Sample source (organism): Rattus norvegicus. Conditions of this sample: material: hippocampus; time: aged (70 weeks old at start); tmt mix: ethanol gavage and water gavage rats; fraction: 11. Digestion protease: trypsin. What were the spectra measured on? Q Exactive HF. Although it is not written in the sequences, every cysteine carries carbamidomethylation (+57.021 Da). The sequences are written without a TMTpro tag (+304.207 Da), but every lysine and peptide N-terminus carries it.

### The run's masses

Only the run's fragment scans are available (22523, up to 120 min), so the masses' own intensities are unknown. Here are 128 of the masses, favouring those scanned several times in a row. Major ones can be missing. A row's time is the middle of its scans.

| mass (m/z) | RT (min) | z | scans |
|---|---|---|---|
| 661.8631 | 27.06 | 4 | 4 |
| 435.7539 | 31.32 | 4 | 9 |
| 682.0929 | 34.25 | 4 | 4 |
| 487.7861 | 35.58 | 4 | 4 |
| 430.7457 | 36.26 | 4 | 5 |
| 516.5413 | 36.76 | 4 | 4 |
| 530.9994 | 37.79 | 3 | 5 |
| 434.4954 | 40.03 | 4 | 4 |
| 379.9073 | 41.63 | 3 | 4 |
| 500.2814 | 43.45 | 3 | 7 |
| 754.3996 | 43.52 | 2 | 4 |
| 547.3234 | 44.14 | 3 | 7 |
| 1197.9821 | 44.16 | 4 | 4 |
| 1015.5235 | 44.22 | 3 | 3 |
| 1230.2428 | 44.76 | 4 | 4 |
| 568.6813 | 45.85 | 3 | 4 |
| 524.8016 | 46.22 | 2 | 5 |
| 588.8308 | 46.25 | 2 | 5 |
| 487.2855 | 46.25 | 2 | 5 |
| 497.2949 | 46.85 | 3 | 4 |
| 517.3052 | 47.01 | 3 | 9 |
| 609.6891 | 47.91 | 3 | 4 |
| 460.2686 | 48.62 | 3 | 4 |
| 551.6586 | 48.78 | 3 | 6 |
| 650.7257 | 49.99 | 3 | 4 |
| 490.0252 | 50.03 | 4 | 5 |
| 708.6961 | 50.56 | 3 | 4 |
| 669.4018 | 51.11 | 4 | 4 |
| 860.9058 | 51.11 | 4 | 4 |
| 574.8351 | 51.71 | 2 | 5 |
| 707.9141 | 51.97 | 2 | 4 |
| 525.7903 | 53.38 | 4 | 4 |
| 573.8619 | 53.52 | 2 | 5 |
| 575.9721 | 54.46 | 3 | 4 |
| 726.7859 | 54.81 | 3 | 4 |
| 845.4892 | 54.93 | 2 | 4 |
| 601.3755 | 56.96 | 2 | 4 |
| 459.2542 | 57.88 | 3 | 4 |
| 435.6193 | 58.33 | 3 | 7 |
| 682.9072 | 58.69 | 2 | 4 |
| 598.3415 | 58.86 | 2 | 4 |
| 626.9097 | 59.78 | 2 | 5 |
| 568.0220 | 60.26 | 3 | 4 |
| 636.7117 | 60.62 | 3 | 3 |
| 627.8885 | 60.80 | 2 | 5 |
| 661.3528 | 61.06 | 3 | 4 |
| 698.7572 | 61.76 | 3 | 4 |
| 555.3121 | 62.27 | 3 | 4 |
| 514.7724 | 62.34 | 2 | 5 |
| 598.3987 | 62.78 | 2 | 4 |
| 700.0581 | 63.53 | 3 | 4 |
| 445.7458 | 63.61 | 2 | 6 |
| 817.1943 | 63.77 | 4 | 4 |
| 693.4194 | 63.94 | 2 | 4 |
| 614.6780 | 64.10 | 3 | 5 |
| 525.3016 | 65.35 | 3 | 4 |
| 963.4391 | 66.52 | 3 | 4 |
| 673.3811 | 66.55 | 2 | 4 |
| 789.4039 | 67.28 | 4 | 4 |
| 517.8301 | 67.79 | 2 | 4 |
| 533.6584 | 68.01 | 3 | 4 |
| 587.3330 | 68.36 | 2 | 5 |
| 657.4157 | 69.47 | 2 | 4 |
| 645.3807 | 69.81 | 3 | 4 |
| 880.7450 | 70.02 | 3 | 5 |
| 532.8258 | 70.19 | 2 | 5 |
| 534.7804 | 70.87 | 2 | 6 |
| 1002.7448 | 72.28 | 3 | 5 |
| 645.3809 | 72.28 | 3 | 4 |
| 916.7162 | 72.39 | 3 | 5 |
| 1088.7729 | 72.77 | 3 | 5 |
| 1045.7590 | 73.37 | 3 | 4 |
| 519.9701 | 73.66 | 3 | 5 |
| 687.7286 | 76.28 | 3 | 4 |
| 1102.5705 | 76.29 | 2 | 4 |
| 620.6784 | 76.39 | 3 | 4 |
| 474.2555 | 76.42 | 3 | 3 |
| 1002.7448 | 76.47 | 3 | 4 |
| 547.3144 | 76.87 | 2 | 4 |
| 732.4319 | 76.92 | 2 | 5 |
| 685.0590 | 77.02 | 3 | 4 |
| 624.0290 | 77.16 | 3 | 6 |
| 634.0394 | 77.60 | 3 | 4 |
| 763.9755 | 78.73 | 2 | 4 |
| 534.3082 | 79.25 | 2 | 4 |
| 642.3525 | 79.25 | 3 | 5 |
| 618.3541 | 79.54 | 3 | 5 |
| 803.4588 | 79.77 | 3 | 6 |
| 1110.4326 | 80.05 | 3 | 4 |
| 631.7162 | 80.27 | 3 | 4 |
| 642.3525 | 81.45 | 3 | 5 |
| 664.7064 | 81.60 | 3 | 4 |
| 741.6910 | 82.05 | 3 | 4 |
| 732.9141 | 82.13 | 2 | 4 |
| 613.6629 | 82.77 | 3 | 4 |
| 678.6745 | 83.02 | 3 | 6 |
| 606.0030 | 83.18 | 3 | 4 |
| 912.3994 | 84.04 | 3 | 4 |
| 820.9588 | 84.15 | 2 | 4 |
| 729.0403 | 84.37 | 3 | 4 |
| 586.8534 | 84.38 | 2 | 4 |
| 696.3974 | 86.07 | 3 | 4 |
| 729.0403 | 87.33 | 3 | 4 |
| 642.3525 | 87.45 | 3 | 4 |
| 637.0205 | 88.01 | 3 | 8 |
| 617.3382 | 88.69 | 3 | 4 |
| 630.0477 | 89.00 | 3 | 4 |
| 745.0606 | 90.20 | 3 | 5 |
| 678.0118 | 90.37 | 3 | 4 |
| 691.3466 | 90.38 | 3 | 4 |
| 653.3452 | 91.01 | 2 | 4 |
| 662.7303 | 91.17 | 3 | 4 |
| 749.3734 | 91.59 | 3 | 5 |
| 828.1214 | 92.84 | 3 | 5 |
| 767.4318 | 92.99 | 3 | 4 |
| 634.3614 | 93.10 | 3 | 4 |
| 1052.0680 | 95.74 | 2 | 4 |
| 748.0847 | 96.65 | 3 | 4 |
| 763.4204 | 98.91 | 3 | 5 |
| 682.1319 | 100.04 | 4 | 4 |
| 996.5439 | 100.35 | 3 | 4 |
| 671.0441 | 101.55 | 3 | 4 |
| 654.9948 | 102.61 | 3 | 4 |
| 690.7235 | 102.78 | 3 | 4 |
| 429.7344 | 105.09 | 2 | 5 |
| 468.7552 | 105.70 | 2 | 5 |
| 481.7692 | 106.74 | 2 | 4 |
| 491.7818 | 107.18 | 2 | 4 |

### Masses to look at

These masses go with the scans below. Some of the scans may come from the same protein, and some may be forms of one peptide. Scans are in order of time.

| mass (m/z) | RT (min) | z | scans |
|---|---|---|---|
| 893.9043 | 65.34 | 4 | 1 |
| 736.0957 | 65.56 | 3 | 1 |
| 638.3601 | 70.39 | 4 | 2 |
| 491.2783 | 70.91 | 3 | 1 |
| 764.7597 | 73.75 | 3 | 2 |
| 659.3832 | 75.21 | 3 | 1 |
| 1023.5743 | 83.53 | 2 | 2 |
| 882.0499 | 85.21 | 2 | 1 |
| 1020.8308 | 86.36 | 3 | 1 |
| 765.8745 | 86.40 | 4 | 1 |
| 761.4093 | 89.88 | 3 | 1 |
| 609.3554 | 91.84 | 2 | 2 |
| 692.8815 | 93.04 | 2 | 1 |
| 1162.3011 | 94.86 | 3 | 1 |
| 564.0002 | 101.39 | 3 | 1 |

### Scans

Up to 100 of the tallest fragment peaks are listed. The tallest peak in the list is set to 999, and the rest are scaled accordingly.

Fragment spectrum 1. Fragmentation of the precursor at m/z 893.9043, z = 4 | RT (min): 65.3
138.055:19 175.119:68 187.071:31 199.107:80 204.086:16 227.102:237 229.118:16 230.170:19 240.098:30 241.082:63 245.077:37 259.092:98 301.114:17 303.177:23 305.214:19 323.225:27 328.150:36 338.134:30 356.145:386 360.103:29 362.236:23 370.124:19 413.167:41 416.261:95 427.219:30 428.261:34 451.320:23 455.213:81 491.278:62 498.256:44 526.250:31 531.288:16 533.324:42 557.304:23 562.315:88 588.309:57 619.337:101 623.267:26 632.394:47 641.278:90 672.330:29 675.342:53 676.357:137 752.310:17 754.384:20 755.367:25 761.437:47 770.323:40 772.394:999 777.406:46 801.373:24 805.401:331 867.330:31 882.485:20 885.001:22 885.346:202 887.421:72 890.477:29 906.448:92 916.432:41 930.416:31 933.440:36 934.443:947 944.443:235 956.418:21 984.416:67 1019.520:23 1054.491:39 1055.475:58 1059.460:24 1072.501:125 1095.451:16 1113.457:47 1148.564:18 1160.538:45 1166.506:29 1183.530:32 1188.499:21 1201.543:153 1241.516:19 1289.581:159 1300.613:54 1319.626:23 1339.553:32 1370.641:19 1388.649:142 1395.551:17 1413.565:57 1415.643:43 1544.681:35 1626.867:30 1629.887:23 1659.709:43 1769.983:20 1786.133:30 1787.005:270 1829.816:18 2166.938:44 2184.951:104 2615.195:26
Fragment annotation:
175.119  y1 +R
303.177  y2 +Q
416.261  y3 +L
531.288  y4 +D
588.309  y5 +G
675.342  y6 +S
772.394  y7 +P
887.421  y8 +D
944.443  y9 +G
1072.501  y10 +Q
1201.543  y11 +E
1300.613  y12 +V
1415.643  y13 +D
1544.681  y14 +E
1659.709  y15 +D
1829.816  y17 +GL
2184.951  y20 +PEE
362.236  b1 +G
491.278  b2 +E
562.315  b3 +A
619.337  b4 +G
676.357  b5 +G
805.401  b6 +E
934.443  b7 +E
1160.538  b9 +PE
1289.581  b10 +E
1388.649  b11 +V
754.384  y7-H2O
755.367  y7-NH3
1054.491  y10-H2O
1055.475  y10-NH3
1183.530  y11-H2O
2166.938  y20-H2O
916.432  b7-H2O
1370.641  b11-H2O
777.406  a6
906.448  a7
187.071  GE internal
199.107  EP-CO internal
227.102  EP internal
229.118  EV internal
241.082  EE-H2O internal
245.077  DE internal
259.092  EE internal
301.114  QGD internal
338.134  EEP-H2O internal
356.145  EEP internal
360.103  DED internal
413.167  GEEP internal
455.213  PEEV internal
526.250  PEEGL internal
641.278  PEEGLD internal
305.214  tag ion
Proposed sequence: GEAGGEEPEEVPEEGLDEDVEQGDPSGDLQR
Probability: 99%
Source protein: Immunoglobulin superfamily containing leucine-rich repeat protein 2 (Islr2, M0R4G0)

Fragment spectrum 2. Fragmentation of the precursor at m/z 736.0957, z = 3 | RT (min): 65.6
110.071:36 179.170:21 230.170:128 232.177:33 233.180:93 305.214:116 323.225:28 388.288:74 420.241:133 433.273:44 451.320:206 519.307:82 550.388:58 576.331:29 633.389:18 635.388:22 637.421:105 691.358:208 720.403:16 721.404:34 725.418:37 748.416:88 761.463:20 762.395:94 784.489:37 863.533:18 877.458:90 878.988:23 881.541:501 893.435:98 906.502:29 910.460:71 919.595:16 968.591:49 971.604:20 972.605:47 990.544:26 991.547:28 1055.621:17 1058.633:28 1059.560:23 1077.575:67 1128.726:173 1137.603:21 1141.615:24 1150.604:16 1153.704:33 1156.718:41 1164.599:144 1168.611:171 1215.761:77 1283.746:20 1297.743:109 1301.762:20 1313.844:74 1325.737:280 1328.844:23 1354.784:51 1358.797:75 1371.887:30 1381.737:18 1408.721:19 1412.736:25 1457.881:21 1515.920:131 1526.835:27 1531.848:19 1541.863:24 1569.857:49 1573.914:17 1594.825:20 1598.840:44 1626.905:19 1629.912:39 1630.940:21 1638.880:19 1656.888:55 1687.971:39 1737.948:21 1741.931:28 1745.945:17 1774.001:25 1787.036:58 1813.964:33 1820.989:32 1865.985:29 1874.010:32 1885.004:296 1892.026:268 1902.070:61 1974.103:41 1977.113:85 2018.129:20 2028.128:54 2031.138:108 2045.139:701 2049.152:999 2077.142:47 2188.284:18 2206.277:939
Fragment annotation:
451.320  y1 +K
550.388  y2 +V
637.421  y3 +S
784.489  y4 +F
881.541  y5 +P
1313.844  y6 +K
1515.920  y8 +AM
1630.940  y9 +D
1687.971  y10 +G
1787.036  y11 +V
420.241  b1 +D
519.307  b2 +V
576.331  b3 +G
691.358  b4 +D
762.395  b5 +A
893.435  b6 +M
1325.737  b7 +K
1569.857  b9 +PF
1656.888  b10 +S
863.533  y5-H2O
1638.880  b10-H2O
1737.948  b11-H2O
1297.743  a7
1541.863  a9
2206.277  prec
635.388  AMK internal
305.214  tag ion
Proposed sequence: DVGDAMKPFSVK
Probability: 99%
Source protein: Cysteine--tRNA ligase, cytoplasmic (Cars1, A6HYC6)

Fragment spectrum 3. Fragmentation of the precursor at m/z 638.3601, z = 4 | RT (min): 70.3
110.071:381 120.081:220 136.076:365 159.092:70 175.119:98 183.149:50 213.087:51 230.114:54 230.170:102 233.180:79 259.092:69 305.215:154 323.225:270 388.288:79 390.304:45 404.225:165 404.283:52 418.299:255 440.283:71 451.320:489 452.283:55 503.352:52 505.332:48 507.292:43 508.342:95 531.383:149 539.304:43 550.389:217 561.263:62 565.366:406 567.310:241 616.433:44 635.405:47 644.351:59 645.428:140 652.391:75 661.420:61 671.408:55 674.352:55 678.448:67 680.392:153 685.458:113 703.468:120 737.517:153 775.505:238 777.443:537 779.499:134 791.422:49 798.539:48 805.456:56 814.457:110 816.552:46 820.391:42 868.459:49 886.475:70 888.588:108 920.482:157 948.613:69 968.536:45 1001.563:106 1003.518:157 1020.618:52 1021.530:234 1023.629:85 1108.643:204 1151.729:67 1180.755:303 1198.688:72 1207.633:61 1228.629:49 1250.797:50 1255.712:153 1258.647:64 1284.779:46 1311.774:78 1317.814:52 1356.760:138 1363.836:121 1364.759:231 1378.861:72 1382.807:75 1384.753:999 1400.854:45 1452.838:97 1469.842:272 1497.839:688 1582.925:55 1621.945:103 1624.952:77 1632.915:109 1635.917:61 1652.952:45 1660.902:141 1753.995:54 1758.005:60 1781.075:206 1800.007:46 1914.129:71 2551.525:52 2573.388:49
Fragment annotation:
451.320  y1 +K
565.366  y2 +N
680.392  y3 +D
777.443  y4 +P
737.517  b1 +K
948.613  b3 +PN
1108.643  b4 +C
1255.712  b5 +F
1384.753  b6 +E
1497.839  b7 +L
1660.902  b8 +Y
816.552  b2-H2O
1356.760  a6
1469.842  a7
1632.915  a8
120.081  imm(F)
136.076  imm(Y)
305.215  tag ion
Proposed sequence: KPNCFELYIPDNK
Probability: 99%
Source protein: Cytohesin-1 (Cyth1, P97694)

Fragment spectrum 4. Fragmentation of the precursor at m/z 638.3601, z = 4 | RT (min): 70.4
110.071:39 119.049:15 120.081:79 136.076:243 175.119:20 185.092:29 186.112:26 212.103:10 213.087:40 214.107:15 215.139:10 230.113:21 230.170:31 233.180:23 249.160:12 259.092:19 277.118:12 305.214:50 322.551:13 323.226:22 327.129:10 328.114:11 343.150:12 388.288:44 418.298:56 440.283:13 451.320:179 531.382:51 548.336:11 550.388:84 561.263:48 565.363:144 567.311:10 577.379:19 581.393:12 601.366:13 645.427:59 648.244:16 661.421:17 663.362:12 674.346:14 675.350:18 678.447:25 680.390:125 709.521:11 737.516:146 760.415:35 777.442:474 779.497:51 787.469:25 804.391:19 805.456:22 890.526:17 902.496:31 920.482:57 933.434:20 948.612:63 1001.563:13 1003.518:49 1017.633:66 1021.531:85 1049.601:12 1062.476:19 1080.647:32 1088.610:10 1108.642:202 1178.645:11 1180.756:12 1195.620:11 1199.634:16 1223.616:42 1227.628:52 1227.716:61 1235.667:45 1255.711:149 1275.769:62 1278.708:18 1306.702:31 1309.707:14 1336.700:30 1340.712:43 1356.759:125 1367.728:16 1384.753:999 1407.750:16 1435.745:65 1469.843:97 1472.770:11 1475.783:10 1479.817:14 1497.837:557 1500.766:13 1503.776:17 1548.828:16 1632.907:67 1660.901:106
Same precursor as scan 3 and at about the same time. Shared peaks include that scan's b5, b6, b7, b8, y1, y2, y3 and y4.
Fragment annotation:
451.320  y1 +K
565.363  y2 +N
680.390  y3 +D
777.442  y4 +P
890.526  y5 +I
737.516  b1 +K
948.612  b3 +PN
1108.642  b4 +C
1255.711  b5 +F
1384.753  b6 +E
1497.837  b7 +L
1660.901  b8 +Y
548.336  y2-NH3
663.362  y3-NH3
760.415  y4-NH3
1367.728  b6-NH3
1479.817  b7-H2O
709.521  a1
1080.647  a4
1227.716  a5
1356.759  a6
1469.843  a7
1632.907  a8
185.092  PD-CO internal
212.103  PN internal
213.087  PD internal
277.118  FE internal
327.129  PDN internal
648.244  PNCFE internal
120.081  imm(F)
136.076  imm(Y)
305.214  tag ion
Proposed sequence: KPNCFELYIPDNK
Probability: 99%
Source protein: Cytohesin-1 (Cyth1, P97694)

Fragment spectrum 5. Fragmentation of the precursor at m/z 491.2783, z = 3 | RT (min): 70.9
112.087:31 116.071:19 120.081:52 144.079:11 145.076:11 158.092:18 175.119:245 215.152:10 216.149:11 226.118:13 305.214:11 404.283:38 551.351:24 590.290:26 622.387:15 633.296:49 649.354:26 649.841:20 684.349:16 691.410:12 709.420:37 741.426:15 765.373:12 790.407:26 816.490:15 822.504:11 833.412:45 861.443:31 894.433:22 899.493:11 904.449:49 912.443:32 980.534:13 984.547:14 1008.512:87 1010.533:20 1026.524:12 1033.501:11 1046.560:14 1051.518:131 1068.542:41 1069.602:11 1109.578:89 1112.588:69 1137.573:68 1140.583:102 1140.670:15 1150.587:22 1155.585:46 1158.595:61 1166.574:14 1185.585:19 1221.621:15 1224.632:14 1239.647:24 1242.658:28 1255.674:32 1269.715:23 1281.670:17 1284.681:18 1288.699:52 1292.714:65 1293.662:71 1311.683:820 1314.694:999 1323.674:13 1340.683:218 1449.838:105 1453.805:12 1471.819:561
Fragment annotation:
175.119  y1 +R
1068.542  y9
404.283  b1 +V
551.351  b2 +F
622.387  b3 +A
709.420  b4 +S
822.504  b5 +L
158.092  y1-NH3
633.296  y5-NH3
833.412  y7-NH3
904.449  y8-NH3
1051.518  y9-NH3
691.410  b4-H2O
1471.819  prec
112.087  imm(R-NH3)
120.081  imm(F)
305.214  tag ion
Proposed sequence: VFASLPQVER and a sodium ion in place of a proton (+21.982 Da), position not fixed by the fragments
Probability: 90%
Source protein: WD repeat-containing protein 1 (Wdr1, Q5RKI0)

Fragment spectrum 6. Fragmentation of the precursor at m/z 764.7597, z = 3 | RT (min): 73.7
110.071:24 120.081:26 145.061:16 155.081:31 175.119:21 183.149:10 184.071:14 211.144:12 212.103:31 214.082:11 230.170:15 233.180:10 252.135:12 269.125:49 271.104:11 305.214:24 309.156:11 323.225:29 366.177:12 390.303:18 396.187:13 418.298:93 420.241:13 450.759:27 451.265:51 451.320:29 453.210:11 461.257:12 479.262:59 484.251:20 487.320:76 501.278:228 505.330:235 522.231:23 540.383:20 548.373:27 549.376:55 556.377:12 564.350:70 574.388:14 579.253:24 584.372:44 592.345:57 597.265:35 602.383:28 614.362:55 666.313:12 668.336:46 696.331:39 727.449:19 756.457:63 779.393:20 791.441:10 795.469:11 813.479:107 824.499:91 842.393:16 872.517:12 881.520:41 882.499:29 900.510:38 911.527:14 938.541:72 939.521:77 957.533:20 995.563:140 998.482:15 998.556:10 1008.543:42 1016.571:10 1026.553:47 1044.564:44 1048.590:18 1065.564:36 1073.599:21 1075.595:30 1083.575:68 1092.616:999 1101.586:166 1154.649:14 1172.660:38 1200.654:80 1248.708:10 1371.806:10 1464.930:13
Fragment annotation:
175.119  y1 +R
501.278  y5
614.362  y6 +L
727.449  y7 +L
824.499  y8 +P
881.520  y9 +G
938.541  y10 +G
995.563  y11 +G
1092.616  y12 +P
1248.708  y14 +GV
418.298  b1 +L
505.330  b2 +S
602.383  b3 +P
756.457  b5 +PG
813.479  b6 +G
900.510  b7 +S
957.533  b8 +G
1044.564  b9 +S
1101.586  b10 +G
1200.654  b11 +V
484.251  y5-NH3
461.257  y10-NH3^2
1075.595  y12-NH3
487.320  b2-H2O
584.372  b3-H2O
795.469  b6-H2O
882.499  b7-H2O
939.521  b8-H2O
1026.553  b9-H2O
1083.575  b10-H2O
390.303  a1
574.388  a3
872.517  a7
1016.571  a9
1172.660  a11
145.061  GS internal
155.081  PG internal
183.149  PL-CO internal
211.144  PL internal
212.103  PGG internal
252.135  PPG internal
269.125  PGGG internal
309.156  PPGG internal
366.177  PGGGP internal
396.187  PPGGS internal
453.210  PPGGSG internal
479.262  PGGGPL internal
305.214  tag ion
Proposed sequence: LSPPGGSGSGVPGGGPLLPTAGR
Probability: 99%
Source protein: Neuroligin-2 (Nlgn2, Q62888)

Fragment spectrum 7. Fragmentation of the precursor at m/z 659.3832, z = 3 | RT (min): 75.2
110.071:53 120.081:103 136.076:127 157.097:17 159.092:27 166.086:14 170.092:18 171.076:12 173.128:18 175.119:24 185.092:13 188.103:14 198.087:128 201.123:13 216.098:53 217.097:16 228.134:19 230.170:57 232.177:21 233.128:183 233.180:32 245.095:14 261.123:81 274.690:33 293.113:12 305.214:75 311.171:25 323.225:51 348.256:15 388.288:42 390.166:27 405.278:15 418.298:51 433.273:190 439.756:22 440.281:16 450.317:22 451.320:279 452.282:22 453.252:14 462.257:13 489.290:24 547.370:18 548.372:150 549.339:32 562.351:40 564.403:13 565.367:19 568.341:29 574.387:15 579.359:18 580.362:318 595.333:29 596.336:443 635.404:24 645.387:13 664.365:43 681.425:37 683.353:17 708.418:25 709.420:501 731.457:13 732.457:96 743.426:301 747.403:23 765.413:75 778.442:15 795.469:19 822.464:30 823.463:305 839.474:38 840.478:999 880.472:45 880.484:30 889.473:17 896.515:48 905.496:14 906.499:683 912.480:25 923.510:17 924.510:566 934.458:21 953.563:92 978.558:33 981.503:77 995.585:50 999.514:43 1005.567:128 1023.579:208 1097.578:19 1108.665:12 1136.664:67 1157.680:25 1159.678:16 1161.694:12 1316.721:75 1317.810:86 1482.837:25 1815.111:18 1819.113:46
Fragment annotation:
451.320  y1 +K
580.362  y2 +E
743.426  y3 +Y
840.478  y4 +P
953.563  y5 +I
433.273  b1 +Q
596.336  b2 +Y
709.420  b3 +L
823.463  b4 +N
924.510  b5 +T
1023.579  b6 +V
1136.664  b7 +I
562.351  y2-H2O
822.464  y4-H2O
906.499  b5-H2O
1005.567  b6-H2O
405.278  a1
568.341  a2
681.425  a3
795.469  a4
896.515  a5
995.585  a6
1108.665  a7
173.128  TV-CO internal
188.103  NT-CO internal
198.087  NT-H2O internal
201.123  TV internal
216.098  NT internal
228.134  LN internal
233.128  PY-CO internal
261.123  PY internal
293.113  YE internal
390.166  PYE internal
136.076  imm(Y)
305.214  tag ion
Proposed sequence: QYLNTVIPYEK
Probability: 99%
Source protein: Fasciculation and elongation protein zeta-1 (Fez1, P97577)

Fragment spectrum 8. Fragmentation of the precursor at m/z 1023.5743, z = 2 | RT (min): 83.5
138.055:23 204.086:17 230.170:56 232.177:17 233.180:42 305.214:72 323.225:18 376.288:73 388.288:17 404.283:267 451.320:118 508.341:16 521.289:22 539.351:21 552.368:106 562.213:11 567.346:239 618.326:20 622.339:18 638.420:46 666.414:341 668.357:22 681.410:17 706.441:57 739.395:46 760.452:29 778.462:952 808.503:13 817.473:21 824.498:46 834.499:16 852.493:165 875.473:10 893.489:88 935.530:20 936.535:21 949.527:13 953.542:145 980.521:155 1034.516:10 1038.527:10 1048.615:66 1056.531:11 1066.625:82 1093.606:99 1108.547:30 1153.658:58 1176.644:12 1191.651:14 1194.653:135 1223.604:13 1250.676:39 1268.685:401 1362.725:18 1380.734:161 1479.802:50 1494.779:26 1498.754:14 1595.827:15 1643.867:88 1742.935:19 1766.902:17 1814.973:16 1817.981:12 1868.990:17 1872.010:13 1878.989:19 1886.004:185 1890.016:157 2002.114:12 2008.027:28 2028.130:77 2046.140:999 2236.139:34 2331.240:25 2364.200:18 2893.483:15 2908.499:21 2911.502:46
Fragment annotation:
451.320  y1 +K
552.368  y2 +T
681.410  y3 +E
778.462  y4 +P
893.489  y5 +D
980.521  y6 +S
1093.606  y7 +L
1194.653  y8 +T
1380.734  y9 +W
1479.802  y10 +V
404.283  b1 +V
567.346  b2 +Y
666.414  b3 +V
852.493  b4 +W
953.542  b5 +T
1066.625  b6 +L
1153.658  b7 +S
1268.685  b8 +D
1494.779  b10 +PE
1595.827  b11 +T
760.452  y4-H2O
875.473  y5-H2O
1176.644  y8-H2O
1362.725  y9-H2O
935.530  b5-H2O
1048.615  b6-H2O
1250.676  b8-H2O
376.288  a1
539.351  a2
638.420  a3
824.498  a4
2046.140  prec
305.214  tag ion
936.535  b5-H2O+i
Proposed sequence: VYVWTLSDPETK
Probability: 99%
Source protein: WD repeat-containing protein 1 (Wdr1, Q5RKI0)

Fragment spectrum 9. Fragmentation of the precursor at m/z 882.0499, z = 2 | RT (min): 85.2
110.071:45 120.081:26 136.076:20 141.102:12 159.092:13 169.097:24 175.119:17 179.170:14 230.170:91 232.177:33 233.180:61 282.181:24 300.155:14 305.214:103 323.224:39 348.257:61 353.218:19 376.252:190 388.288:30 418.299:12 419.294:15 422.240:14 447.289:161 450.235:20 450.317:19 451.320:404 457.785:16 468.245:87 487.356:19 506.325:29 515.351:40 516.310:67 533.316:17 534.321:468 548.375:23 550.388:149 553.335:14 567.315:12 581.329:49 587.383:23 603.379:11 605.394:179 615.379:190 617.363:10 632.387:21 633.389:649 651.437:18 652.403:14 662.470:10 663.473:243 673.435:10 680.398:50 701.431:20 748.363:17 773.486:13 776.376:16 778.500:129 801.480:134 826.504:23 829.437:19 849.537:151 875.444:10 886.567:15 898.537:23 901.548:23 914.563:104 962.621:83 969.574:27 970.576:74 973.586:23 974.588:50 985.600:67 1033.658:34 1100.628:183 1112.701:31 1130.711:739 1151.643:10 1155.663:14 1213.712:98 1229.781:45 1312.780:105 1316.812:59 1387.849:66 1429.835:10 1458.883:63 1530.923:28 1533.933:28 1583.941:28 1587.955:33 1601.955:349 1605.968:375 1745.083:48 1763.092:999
Fragment annotation:
451.320  y1 +K
550.388  y2 +V
663.473  y3 +L
778.500  y4 +D
849.537  y5 +A
962.621  y6 +L
1033.658  y7 +A
1130.711  y8 +P
1229.781  y9 +V
1316.812  y10 +S
1387.849  y11 +A
376.252  b1 +A
447.289  b2 +A
534.321  b3 +S
633.389  b4 +V
801.480  b6 +PA
914.563  b7 +L
985.600  b8 +A
1100.628  b9 +D
1213.712  b10 +L
1312.780  b11 +V
1112.701  y8-H2O
516.310  b3-H2O
615.379  b4-H2O
348.257  a1
419.294  a2
506.325  a3
605.394  a4
773.486  a6
886.567  a7
1763.092  prec
141.102  PA-CO internal
169.097  PA internal
282.181  PAL internal
300.155  LAD internal
353.218  PALA internal
468.245  PALAD internal
581.329  PALADL internal
305.214  tag ion
Proposed sequence: AASVPALADLVK
Probability: 99%
Source protein: SH3 and multiple ankyrin repeat domains protein 2 (Shank2, Q9QX74)

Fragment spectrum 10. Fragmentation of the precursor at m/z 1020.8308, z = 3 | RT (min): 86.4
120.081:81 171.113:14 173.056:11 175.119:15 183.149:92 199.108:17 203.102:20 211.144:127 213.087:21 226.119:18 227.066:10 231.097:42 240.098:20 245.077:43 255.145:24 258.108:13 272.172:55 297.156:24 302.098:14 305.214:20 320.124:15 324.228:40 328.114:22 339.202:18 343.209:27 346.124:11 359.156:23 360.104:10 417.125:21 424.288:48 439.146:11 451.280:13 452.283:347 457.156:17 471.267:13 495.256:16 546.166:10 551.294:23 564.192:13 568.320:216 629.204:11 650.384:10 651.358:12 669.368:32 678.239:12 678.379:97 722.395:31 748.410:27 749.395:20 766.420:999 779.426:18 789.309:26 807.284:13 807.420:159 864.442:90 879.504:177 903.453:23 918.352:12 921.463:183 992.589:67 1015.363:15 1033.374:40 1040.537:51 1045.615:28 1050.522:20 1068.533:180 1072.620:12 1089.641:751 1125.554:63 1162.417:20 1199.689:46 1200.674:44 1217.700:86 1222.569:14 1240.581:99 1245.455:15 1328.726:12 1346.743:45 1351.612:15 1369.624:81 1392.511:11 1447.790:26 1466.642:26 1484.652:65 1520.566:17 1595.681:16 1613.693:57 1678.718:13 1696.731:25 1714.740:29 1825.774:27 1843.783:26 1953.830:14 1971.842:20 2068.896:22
Fragment annotation:
175.119  y1 +R
272.172  y2 +P
343.209  y3 +A
471.267  y5 +GA
568.320  y6 +P
669.368  y7 +T
766.420  y8 +P
879.504  y9 +L
992.589  y10 +L
1089.641  y11 +P
1217.700  y12 +Q
1346.743  y13 +E
1447.790  y14 +T
452.283  b1 +F
678.379  b3 +PE
807.420  b4 +E
864.442  b5 +G
921.463  b6 +G
1068.533  b7 +F
1125.554  b8 +G
1240.581  b9 +D
1369.624  b10 +E
1484.652  b11 +D
1613.693  b12 +E
1714.740  b13 +T
1843.783  b14 +E
1971.842  b15 +Q
2068.896  b16 +P
255.145  y2-NH3
551.294  y6-NH3
651.358  y7-H2O
748.410  y8-H2O
749.395  y8-NH3
1072.620  y11-NH3
1199.689  y12-H2O
1200.674  y12-NH3
1328.726  y13-H2O
903.453  b6-H2O
1050.522  b7-H2O
1222.569  b9-H2O
1351.612  b10-H2O
1466.642  b11-H2O
1595.681  b12-H2O
1696.731  b13-H2O
1825.774  b14-H2O
1953.830  b15-H2O
424.288  a1
650.384  a3
779.426  a4
1040.537  a7
171.113  PT-CO internal
173.056  GD internal
183.149  PL-CO internal
199.108  PT internal
203.102  ET-CO internal
211.144  PL internal
213.087  ET-H2O internal
226.119  QP internal
227.066  DE-H2O internal
231.097  ET internal
240.098  EQ-H2O internal
245.077  DE internal
258.108  EQ internal
297.156  PGAA internal
302.098  GDE internal
320.124  FGD internal
324.228  PLL internal
328.114  DET-H2O internal
339.202  QPL internal
346.124  DET internal
359.156  TEQ internal
360.104  DED internal
417.125  GDED internal
495.256  PTPGAA internal
120.081  imm(F)
305.214  tag ion
Proposed sequence: FPEEGGFGDEDETEQPLLPTPGAAPR
Probability: 99%
Source protein: SH3 and multiple ankyrin repeat domains protein 2 (Shank2, Q9QX74)

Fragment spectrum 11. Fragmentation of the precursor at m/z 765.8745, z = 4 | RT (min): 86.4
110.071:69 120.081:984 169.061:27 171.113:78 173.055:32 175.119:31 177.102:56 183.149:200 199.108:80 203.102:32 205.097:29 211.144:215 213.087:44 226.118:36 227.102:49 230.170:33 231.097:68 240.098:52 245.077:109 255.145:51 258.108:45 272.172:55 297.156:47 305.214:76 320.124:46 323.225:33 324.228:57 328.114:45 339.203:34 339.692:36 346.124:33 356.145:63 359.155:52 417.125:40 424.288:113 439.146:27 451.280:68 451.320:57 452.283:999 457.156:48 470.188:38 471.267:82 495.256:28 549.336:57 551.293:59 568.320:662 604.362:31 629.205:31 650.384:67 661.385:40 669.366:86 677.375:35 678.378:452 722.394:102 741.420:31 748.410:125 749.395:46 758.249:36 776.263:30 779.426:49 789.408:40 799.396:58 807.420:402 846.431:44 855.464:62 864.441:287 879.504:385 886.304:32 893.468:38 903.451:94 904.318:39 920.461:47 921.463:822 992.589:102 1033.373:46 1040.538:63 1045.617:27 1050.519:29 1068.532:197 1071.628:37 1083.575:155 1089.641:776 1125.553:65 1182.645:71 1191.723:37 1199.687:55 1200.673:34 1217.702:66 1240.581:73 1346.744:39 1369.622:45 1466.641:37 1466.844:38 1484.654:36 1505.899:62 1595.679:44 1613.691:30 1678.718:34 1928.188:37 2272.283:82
The same neutral mass as scan 10, in a different charge state and at about the same time. Recurring here: that scan's y5, y6, y7, y9, y10, y11, y12 and y13.
Fragment annotation:
175.119  y1 +R
272.172  y2 +P
471.267  y5 +GAA
568.320  y6 +P
669.366  y7 +T
879.504  y9 +LP
992.589  y10 +L
1089.641  y11 +P
1217.702  y12 +Q
1346.744  y13 +E
846.431  y16^2 +DET
452.283  b1 +F
549.336  b2 +P
678.378  b3 +E
807.420  b4 +E
864.441  b5 +G
921.463  b6 +G
1068.532  b7 +F
1125.553  b8 +G
1240.581  b9 +D
1369.622  b10 +E
1484.654  b11 +D
1613.691  b12 +E
255.145  y2-NH3
551.293  y6-NH3
748.410  y8-H2O
749.395  y8-NH3
1071.628  y11-H2O
1199.687  y12-H2O
1200.673  y12-NH3
789.408  b4-H2O
903.451  b6-H2O
1050.519  b7-H2O
1466.641  b11-H2O
1595.679  b12-H2O
424.288  a1
650.384  a3
779.426  a4
893.468  a6
1040.538  a7
171.113  PT-CO internal
173.055  GD internal
177.102  GF-CO internal
183.149  PL-CO internal
199.108  PT internal
203.102  ET-CO internal
205.097  GF internal
211.144  PL internal
213.087  ET-H2O internal
226.118  QP internal
227.102  PE internal
231.097  ET internal
240.098  EQ-H2O internal
245.077  DE internal
258.108  EQ internal
297.156  PGAA internal
320.124  FGD internal
324.228  PLL internal
328.114  DET-H2O internal
339.203  QPL internal
346.124  DET internal
356.145  PEE internal
359.155  TEQ internal
417.125  GDED internal
470.188  PEEGG internal
495.256  PTPGAA internal
120.081  imm(F)
305.214  tag ion
Proposed sequence: FPEEGGFGDEDETEQPLLPTPGAAPR
Probability: 99%
Source protein: SH3 and multiple ankyrin repeat domains protein 2 (Shank2, Q9QX74)

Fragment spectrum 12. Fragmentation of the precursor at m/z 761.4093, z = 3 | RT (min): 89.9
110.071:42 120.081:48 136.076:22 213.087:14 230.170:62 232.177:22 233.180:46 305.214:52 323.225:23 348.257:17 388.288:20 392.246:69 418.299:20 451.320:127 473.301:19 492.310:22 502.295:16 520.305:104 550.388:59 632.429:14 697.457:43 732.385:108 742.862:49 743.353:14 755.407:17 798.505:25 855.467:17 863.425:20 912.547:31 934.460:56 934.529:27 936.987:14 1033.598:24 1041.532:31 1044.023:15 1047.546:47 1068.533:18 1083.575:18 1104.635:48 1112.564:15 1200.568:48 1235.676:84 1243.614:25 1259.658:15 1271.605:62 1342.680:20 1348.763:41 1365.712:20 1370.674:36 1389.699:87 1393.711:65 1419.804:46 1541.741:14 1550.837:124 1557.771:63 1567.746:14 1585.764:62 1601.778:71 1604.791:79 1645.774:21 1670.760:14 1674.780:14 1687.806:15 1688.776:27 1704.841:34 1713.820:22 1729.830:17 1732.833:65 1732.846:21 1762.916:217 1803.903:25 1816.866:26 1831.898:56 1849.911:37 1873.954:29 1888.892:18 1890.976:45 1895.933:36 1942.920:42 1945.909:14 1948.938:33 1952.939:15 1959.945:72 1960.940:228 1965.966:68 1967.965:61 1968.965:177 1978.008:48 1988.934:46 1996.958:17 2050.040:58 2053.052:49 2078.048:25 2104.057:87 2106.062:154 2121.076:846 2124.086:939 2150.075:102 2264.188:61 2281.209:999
Fragment annotation: no assignments
Proposed sequence: unassigned

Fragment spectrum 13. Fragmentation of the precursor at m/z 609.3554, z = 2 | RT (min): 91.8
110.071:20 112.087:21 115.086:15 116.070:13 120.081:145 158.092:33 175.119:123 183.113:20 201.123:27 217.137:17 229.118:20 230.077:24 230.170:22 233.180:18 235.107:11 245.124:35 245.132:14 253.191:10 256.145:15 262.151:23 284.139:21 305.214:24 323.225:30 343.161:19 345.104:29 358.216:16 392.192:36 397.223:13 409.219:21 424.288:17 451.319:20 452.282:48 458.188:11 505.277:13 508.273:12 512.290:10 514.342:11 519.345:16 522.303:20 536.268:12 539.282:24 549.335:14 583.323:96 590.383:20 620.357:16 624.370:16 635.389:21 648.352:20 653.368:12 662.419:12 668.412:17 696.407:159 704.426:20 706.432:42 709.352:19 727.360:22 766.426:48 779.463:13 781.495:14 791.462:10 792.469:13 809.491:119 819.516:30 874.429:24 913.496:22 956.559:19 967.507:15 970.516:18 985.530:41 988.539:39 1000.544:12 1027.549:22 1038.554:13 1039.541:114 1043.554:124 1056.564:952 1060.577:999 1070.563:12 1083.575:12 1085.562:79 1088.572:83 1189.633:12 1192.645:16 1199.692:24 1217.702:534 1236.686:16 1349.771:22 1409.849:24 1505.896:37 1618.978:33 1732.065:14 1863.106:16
Fragment annotation:
175.119  y1 +R
262.151  y2 +S
409.219  y3 +F
522.303  y4 +L
635.389  y5 +L
766.426  y6 +M
452.282  b1 +F
583.323  b2 +M
696.407  b3 +L
809.491  b4 +L
956.559  b5 +F
158.092  y1-NH3
245.124  y2-NH3
392.192  y3-NH3
505.277  y4-NH3
424.288  a1
668.412  a3
781.495  a4
1217.702  prec
112.087  imm(R-NH3)
120.081  imm(F)
305.214  tag ion
Proposed sequence: FMLLFSR
Probability: 99%
Source protein: Adaptor related protein complex 1 subunit sigma 1 (Ap1s1, A0ABK0LEE5)

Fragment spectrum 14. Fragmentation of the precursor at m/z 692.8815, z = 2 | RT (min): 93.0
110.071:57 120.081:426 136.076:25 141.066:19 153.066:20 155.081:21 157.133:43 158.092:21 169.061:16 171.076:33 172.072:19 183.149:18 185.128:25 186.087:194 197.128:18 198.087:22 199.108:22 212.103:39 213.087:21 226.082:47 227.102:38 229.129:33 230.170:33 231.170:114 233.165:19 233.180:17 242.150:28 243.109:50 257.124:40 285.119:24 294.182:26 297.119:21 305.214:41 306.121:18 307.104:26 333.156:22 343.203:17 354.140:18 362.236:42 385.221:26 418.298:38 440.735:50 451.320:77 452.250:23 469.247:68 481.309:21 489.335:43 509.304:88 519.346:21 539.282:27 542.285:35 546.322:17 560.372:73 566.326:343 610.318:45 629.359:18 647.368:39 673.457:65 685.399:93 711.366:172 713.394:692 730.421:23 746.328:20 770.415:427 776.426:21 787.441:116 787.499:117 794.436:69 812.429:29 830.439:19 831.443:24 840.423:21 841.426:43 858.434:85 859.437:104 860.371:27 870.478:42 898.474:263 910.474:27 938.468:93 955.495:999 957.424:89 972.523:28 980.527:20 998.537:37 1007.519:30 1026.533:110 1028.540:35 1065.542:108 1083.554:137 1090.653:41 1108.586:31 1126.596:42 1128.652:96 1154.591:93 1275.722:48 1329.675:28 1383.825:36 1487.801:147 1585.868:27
Fragment annotation:
231.170  y2 +LV
362.236  b1 +G
509.304  b2 +F
566.326  b3 +G
713.394  b4 +F
770.415  b5 +G
898.474  b6 +Q
955.495  b7 +G
1026.533  b8 +A
1083.554  b9 +G
1154.591  b10 +A
859.437  y10-NH3
938.468  b7-NH3
1065.542  b9-H2O
481.309  a2
685.399  a4
870.478  a6
998.537  a8
1126.596  a10
157.133  AL-CO internal
158.092  GQ-CO internal
185.128  AL internal
186.087  GQ internal
242.150  GAL internal
243.109  GQG internal
257.124  QGA internal
333.156  FGQ internal
120.081  imm(F)
305.214  tag ion
Proposed sequence: GFGFGQGAGALV
Probability: 99%
Source protein: Cysteine and glycine-rich protein 1 (Csrp1, P47875)

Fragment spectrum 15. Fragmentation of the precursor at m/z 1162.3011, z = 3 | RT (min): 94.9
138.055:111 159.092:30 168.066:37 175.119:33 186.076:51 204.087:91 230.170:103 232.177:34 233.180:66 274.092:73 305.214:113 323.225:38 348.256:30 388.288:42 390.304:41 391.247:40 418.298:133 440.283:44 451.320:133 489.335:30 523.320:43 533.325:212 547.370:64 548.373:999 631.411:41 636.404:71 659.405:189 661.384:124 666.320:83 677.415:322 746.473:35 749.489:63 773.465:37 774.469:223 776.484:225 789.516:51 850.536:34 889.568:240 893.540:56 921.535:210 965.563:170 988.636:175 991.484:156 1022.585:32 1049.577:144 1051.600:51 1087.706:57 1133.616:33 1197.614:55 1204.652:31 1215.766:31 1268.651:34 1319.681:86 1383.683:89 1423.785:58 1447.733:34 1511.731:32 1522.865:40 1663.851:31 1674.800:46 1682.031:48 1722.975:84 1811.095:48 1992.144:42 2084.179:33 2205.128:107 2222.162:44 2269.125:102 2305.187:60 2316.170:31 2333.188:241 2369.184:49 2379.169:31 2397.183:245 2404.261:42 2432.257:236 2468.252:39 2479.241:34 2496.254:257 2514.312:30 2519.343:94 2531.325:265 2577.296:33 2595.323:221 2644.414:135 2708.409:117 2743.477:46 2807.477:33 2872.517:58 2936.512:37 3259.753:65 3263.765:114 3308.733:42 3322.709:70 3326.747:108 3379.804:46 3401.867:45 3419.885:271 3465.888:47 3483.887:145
Fragment annotation:
175.119  y1 +R
666.320  y5
991.484  y8 +PID
1423.785  y9 +K
1522.865  y10 +V
1722.975  y12 +TV
1992.144  y15 +GLV
2519.343  y20
523.320  b2 +FA
636.404  b3 +I
749.489  b4 +L
850.536  b5 +T
965.563  b6 +D
2404.261  y19-H2O
3483.887  prec
305.214  tag ion
Proposed sequence: FAILTDPNSNDGLVTVVKPIDFETNR selected as M+1
Probability: 35%
Next best: FAILTDPNSN[Deamidated]DGLVTVVKPIDFETNR (30%); FAILTDPN[Deamidated]SNDGLVTVVKPIDFETNR (20%)
Source protein: Cadherin-2 (Cdh2, Q9Z1Y3)

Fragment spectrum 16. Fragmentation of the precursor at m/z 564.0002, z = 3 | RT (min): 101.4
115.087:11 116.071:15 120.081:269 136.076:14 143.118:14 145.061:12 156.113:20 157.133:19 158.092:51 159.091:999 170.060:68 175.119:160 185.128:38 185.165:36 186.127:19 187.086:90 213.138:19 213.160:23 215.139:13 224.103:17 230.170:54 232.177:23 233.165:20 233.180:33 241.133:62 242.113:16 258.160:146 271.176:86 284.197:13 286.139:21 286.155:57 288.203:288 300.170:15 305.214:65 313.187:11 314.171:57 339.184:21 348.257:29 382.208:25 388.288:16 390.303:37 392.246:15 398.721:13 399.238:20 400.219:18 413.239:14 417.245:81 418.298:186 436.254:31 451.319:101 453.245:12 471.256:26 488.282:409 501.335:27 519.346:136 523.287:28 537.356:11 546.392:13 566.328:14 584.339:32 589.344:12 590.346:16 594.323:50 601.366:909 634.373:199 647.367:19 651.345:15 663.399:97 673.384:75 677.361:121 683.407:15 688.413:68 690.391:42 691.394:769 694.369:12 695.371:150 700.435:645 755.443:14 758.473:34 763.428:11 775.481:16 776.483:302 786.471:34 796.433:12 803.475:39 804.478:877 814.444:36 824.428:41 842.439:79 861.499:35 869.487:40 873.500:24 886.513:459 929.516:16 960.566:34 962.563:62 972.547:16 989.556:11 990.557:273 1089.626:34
Fragment annotation:
175.119  y1 +R
288.203  y2 +L
417.245  y3 +E
488.282  y4 +A
601.366  y5 +L
700.435  y6 +V
886.513  y7 +W
418.298  b1 +L
519.346  b2 +T
634.373  b3 +N[Deamidated]
691.394  b4 +G
804.478  b5 +I
990.557  b6 +W
1089.626  b7 +V
158.092  y1-NH3
271.176  y2-NH3
399.238  y3-H2O
400.219  y3-NH3
471.256  y4-NH3
584.339  y5-NH3
683.407  y6-NH3
869.487  y7-NH3
501.335  b2-H2O
673.384  b4-H2O
786.471  b5-H2O
972.547  b6-H2O
390.303  a1
663.399  a4
776.483  a5
962.563  a6
157.133  LA-CO internal
185.128  LA internal
185.165  VL-CO internal
213.160  VL internal
258.160  WV-CO internal
284.197  VLA internal
286.139  N[Deamidated]GI internal
286.155  WV internal
300.170  IW internal
314.171  LAE internal
413.239  VLAE internal
159.091  imm(W)
305.214  tag ion
Proposed sequence: LTN[Deamidated]GIWVLAELR
Probability: 99%
Source protein: AP-1 complex subunit beta-1 (Ap1b1, P52303)

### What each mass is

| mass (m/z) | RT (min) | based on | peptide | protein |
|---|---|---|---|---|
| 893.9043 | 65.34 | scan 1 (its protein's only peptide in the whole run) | GEAGGEEPEEVPEEGLDEDVEQGDPSGDLQR | Islr2 (rests on one peptide) |
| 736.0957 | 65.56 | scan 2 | DVGDAMKPFSVK | Cars1 |
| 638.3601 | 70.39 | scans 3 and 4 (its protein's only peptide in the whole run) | KPNCFELYIPDNK | Cyth1 (rests on one peptide) |
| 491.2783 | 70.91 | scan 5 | VFASLPQVER, carrying a sodium ion in place of a proton (+21.982 Da) at an undetermined site | Wdr1 |
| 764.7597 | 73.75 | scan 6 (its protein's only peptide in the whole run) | LSPPGGSGSGVPGGGPLLPTAGR | Nlgn2 (rests on one peptide) |
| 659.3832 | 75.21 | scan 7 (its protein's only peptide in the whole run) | QYLNTVIPYEK | Fez1 (rests on one peptide) |
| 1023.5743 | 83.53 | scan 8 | VYVWTLSDPETK | Wdr1 |
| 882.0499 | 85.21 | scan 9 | AASVPALADLVK | Shank2 |
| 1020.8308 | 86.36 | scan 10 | FPEEGGFGDEDETEQPLLPTPGAAPR | Shank2 |
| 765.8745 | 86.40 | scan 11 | FPEEGGFGDEDETEQPLLPTPGAAPR | Shank2 |
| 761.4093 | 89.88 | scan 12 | no label | - |
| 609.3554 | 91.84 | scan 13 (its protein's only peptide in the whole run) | FMLLFSR | Ap1s1 (rests on one peptide) |
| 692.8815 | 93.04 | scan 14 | GFGFGQGAGALV | Csrp1 |
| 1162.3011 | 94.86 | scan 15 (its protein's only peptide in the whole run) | FAILTDPNSNDGLVTVVKPIDFETNR selected as M+1 (modification uncertain) | Cdh2 (rests on one peptide) |
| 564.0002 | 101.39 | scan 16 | LTN[Deamidated]GIWVLAELR | Ap1b1 |

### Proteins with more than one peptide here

- Scans 5 and 8: 2 peptides of WD repeat-containing protein 1 (Wdr1, Q5RKI0). These scans cover residues 8-17 and 556-567 of its 606 residues.
- Scans 9, 10 and 11: 2 peptides of SH3 and multiple ankyrin repeat domains protein 2 (Shank2, Q9QX74). These scans cover residues 751-776 and 1053-1064 of its 1474 residues.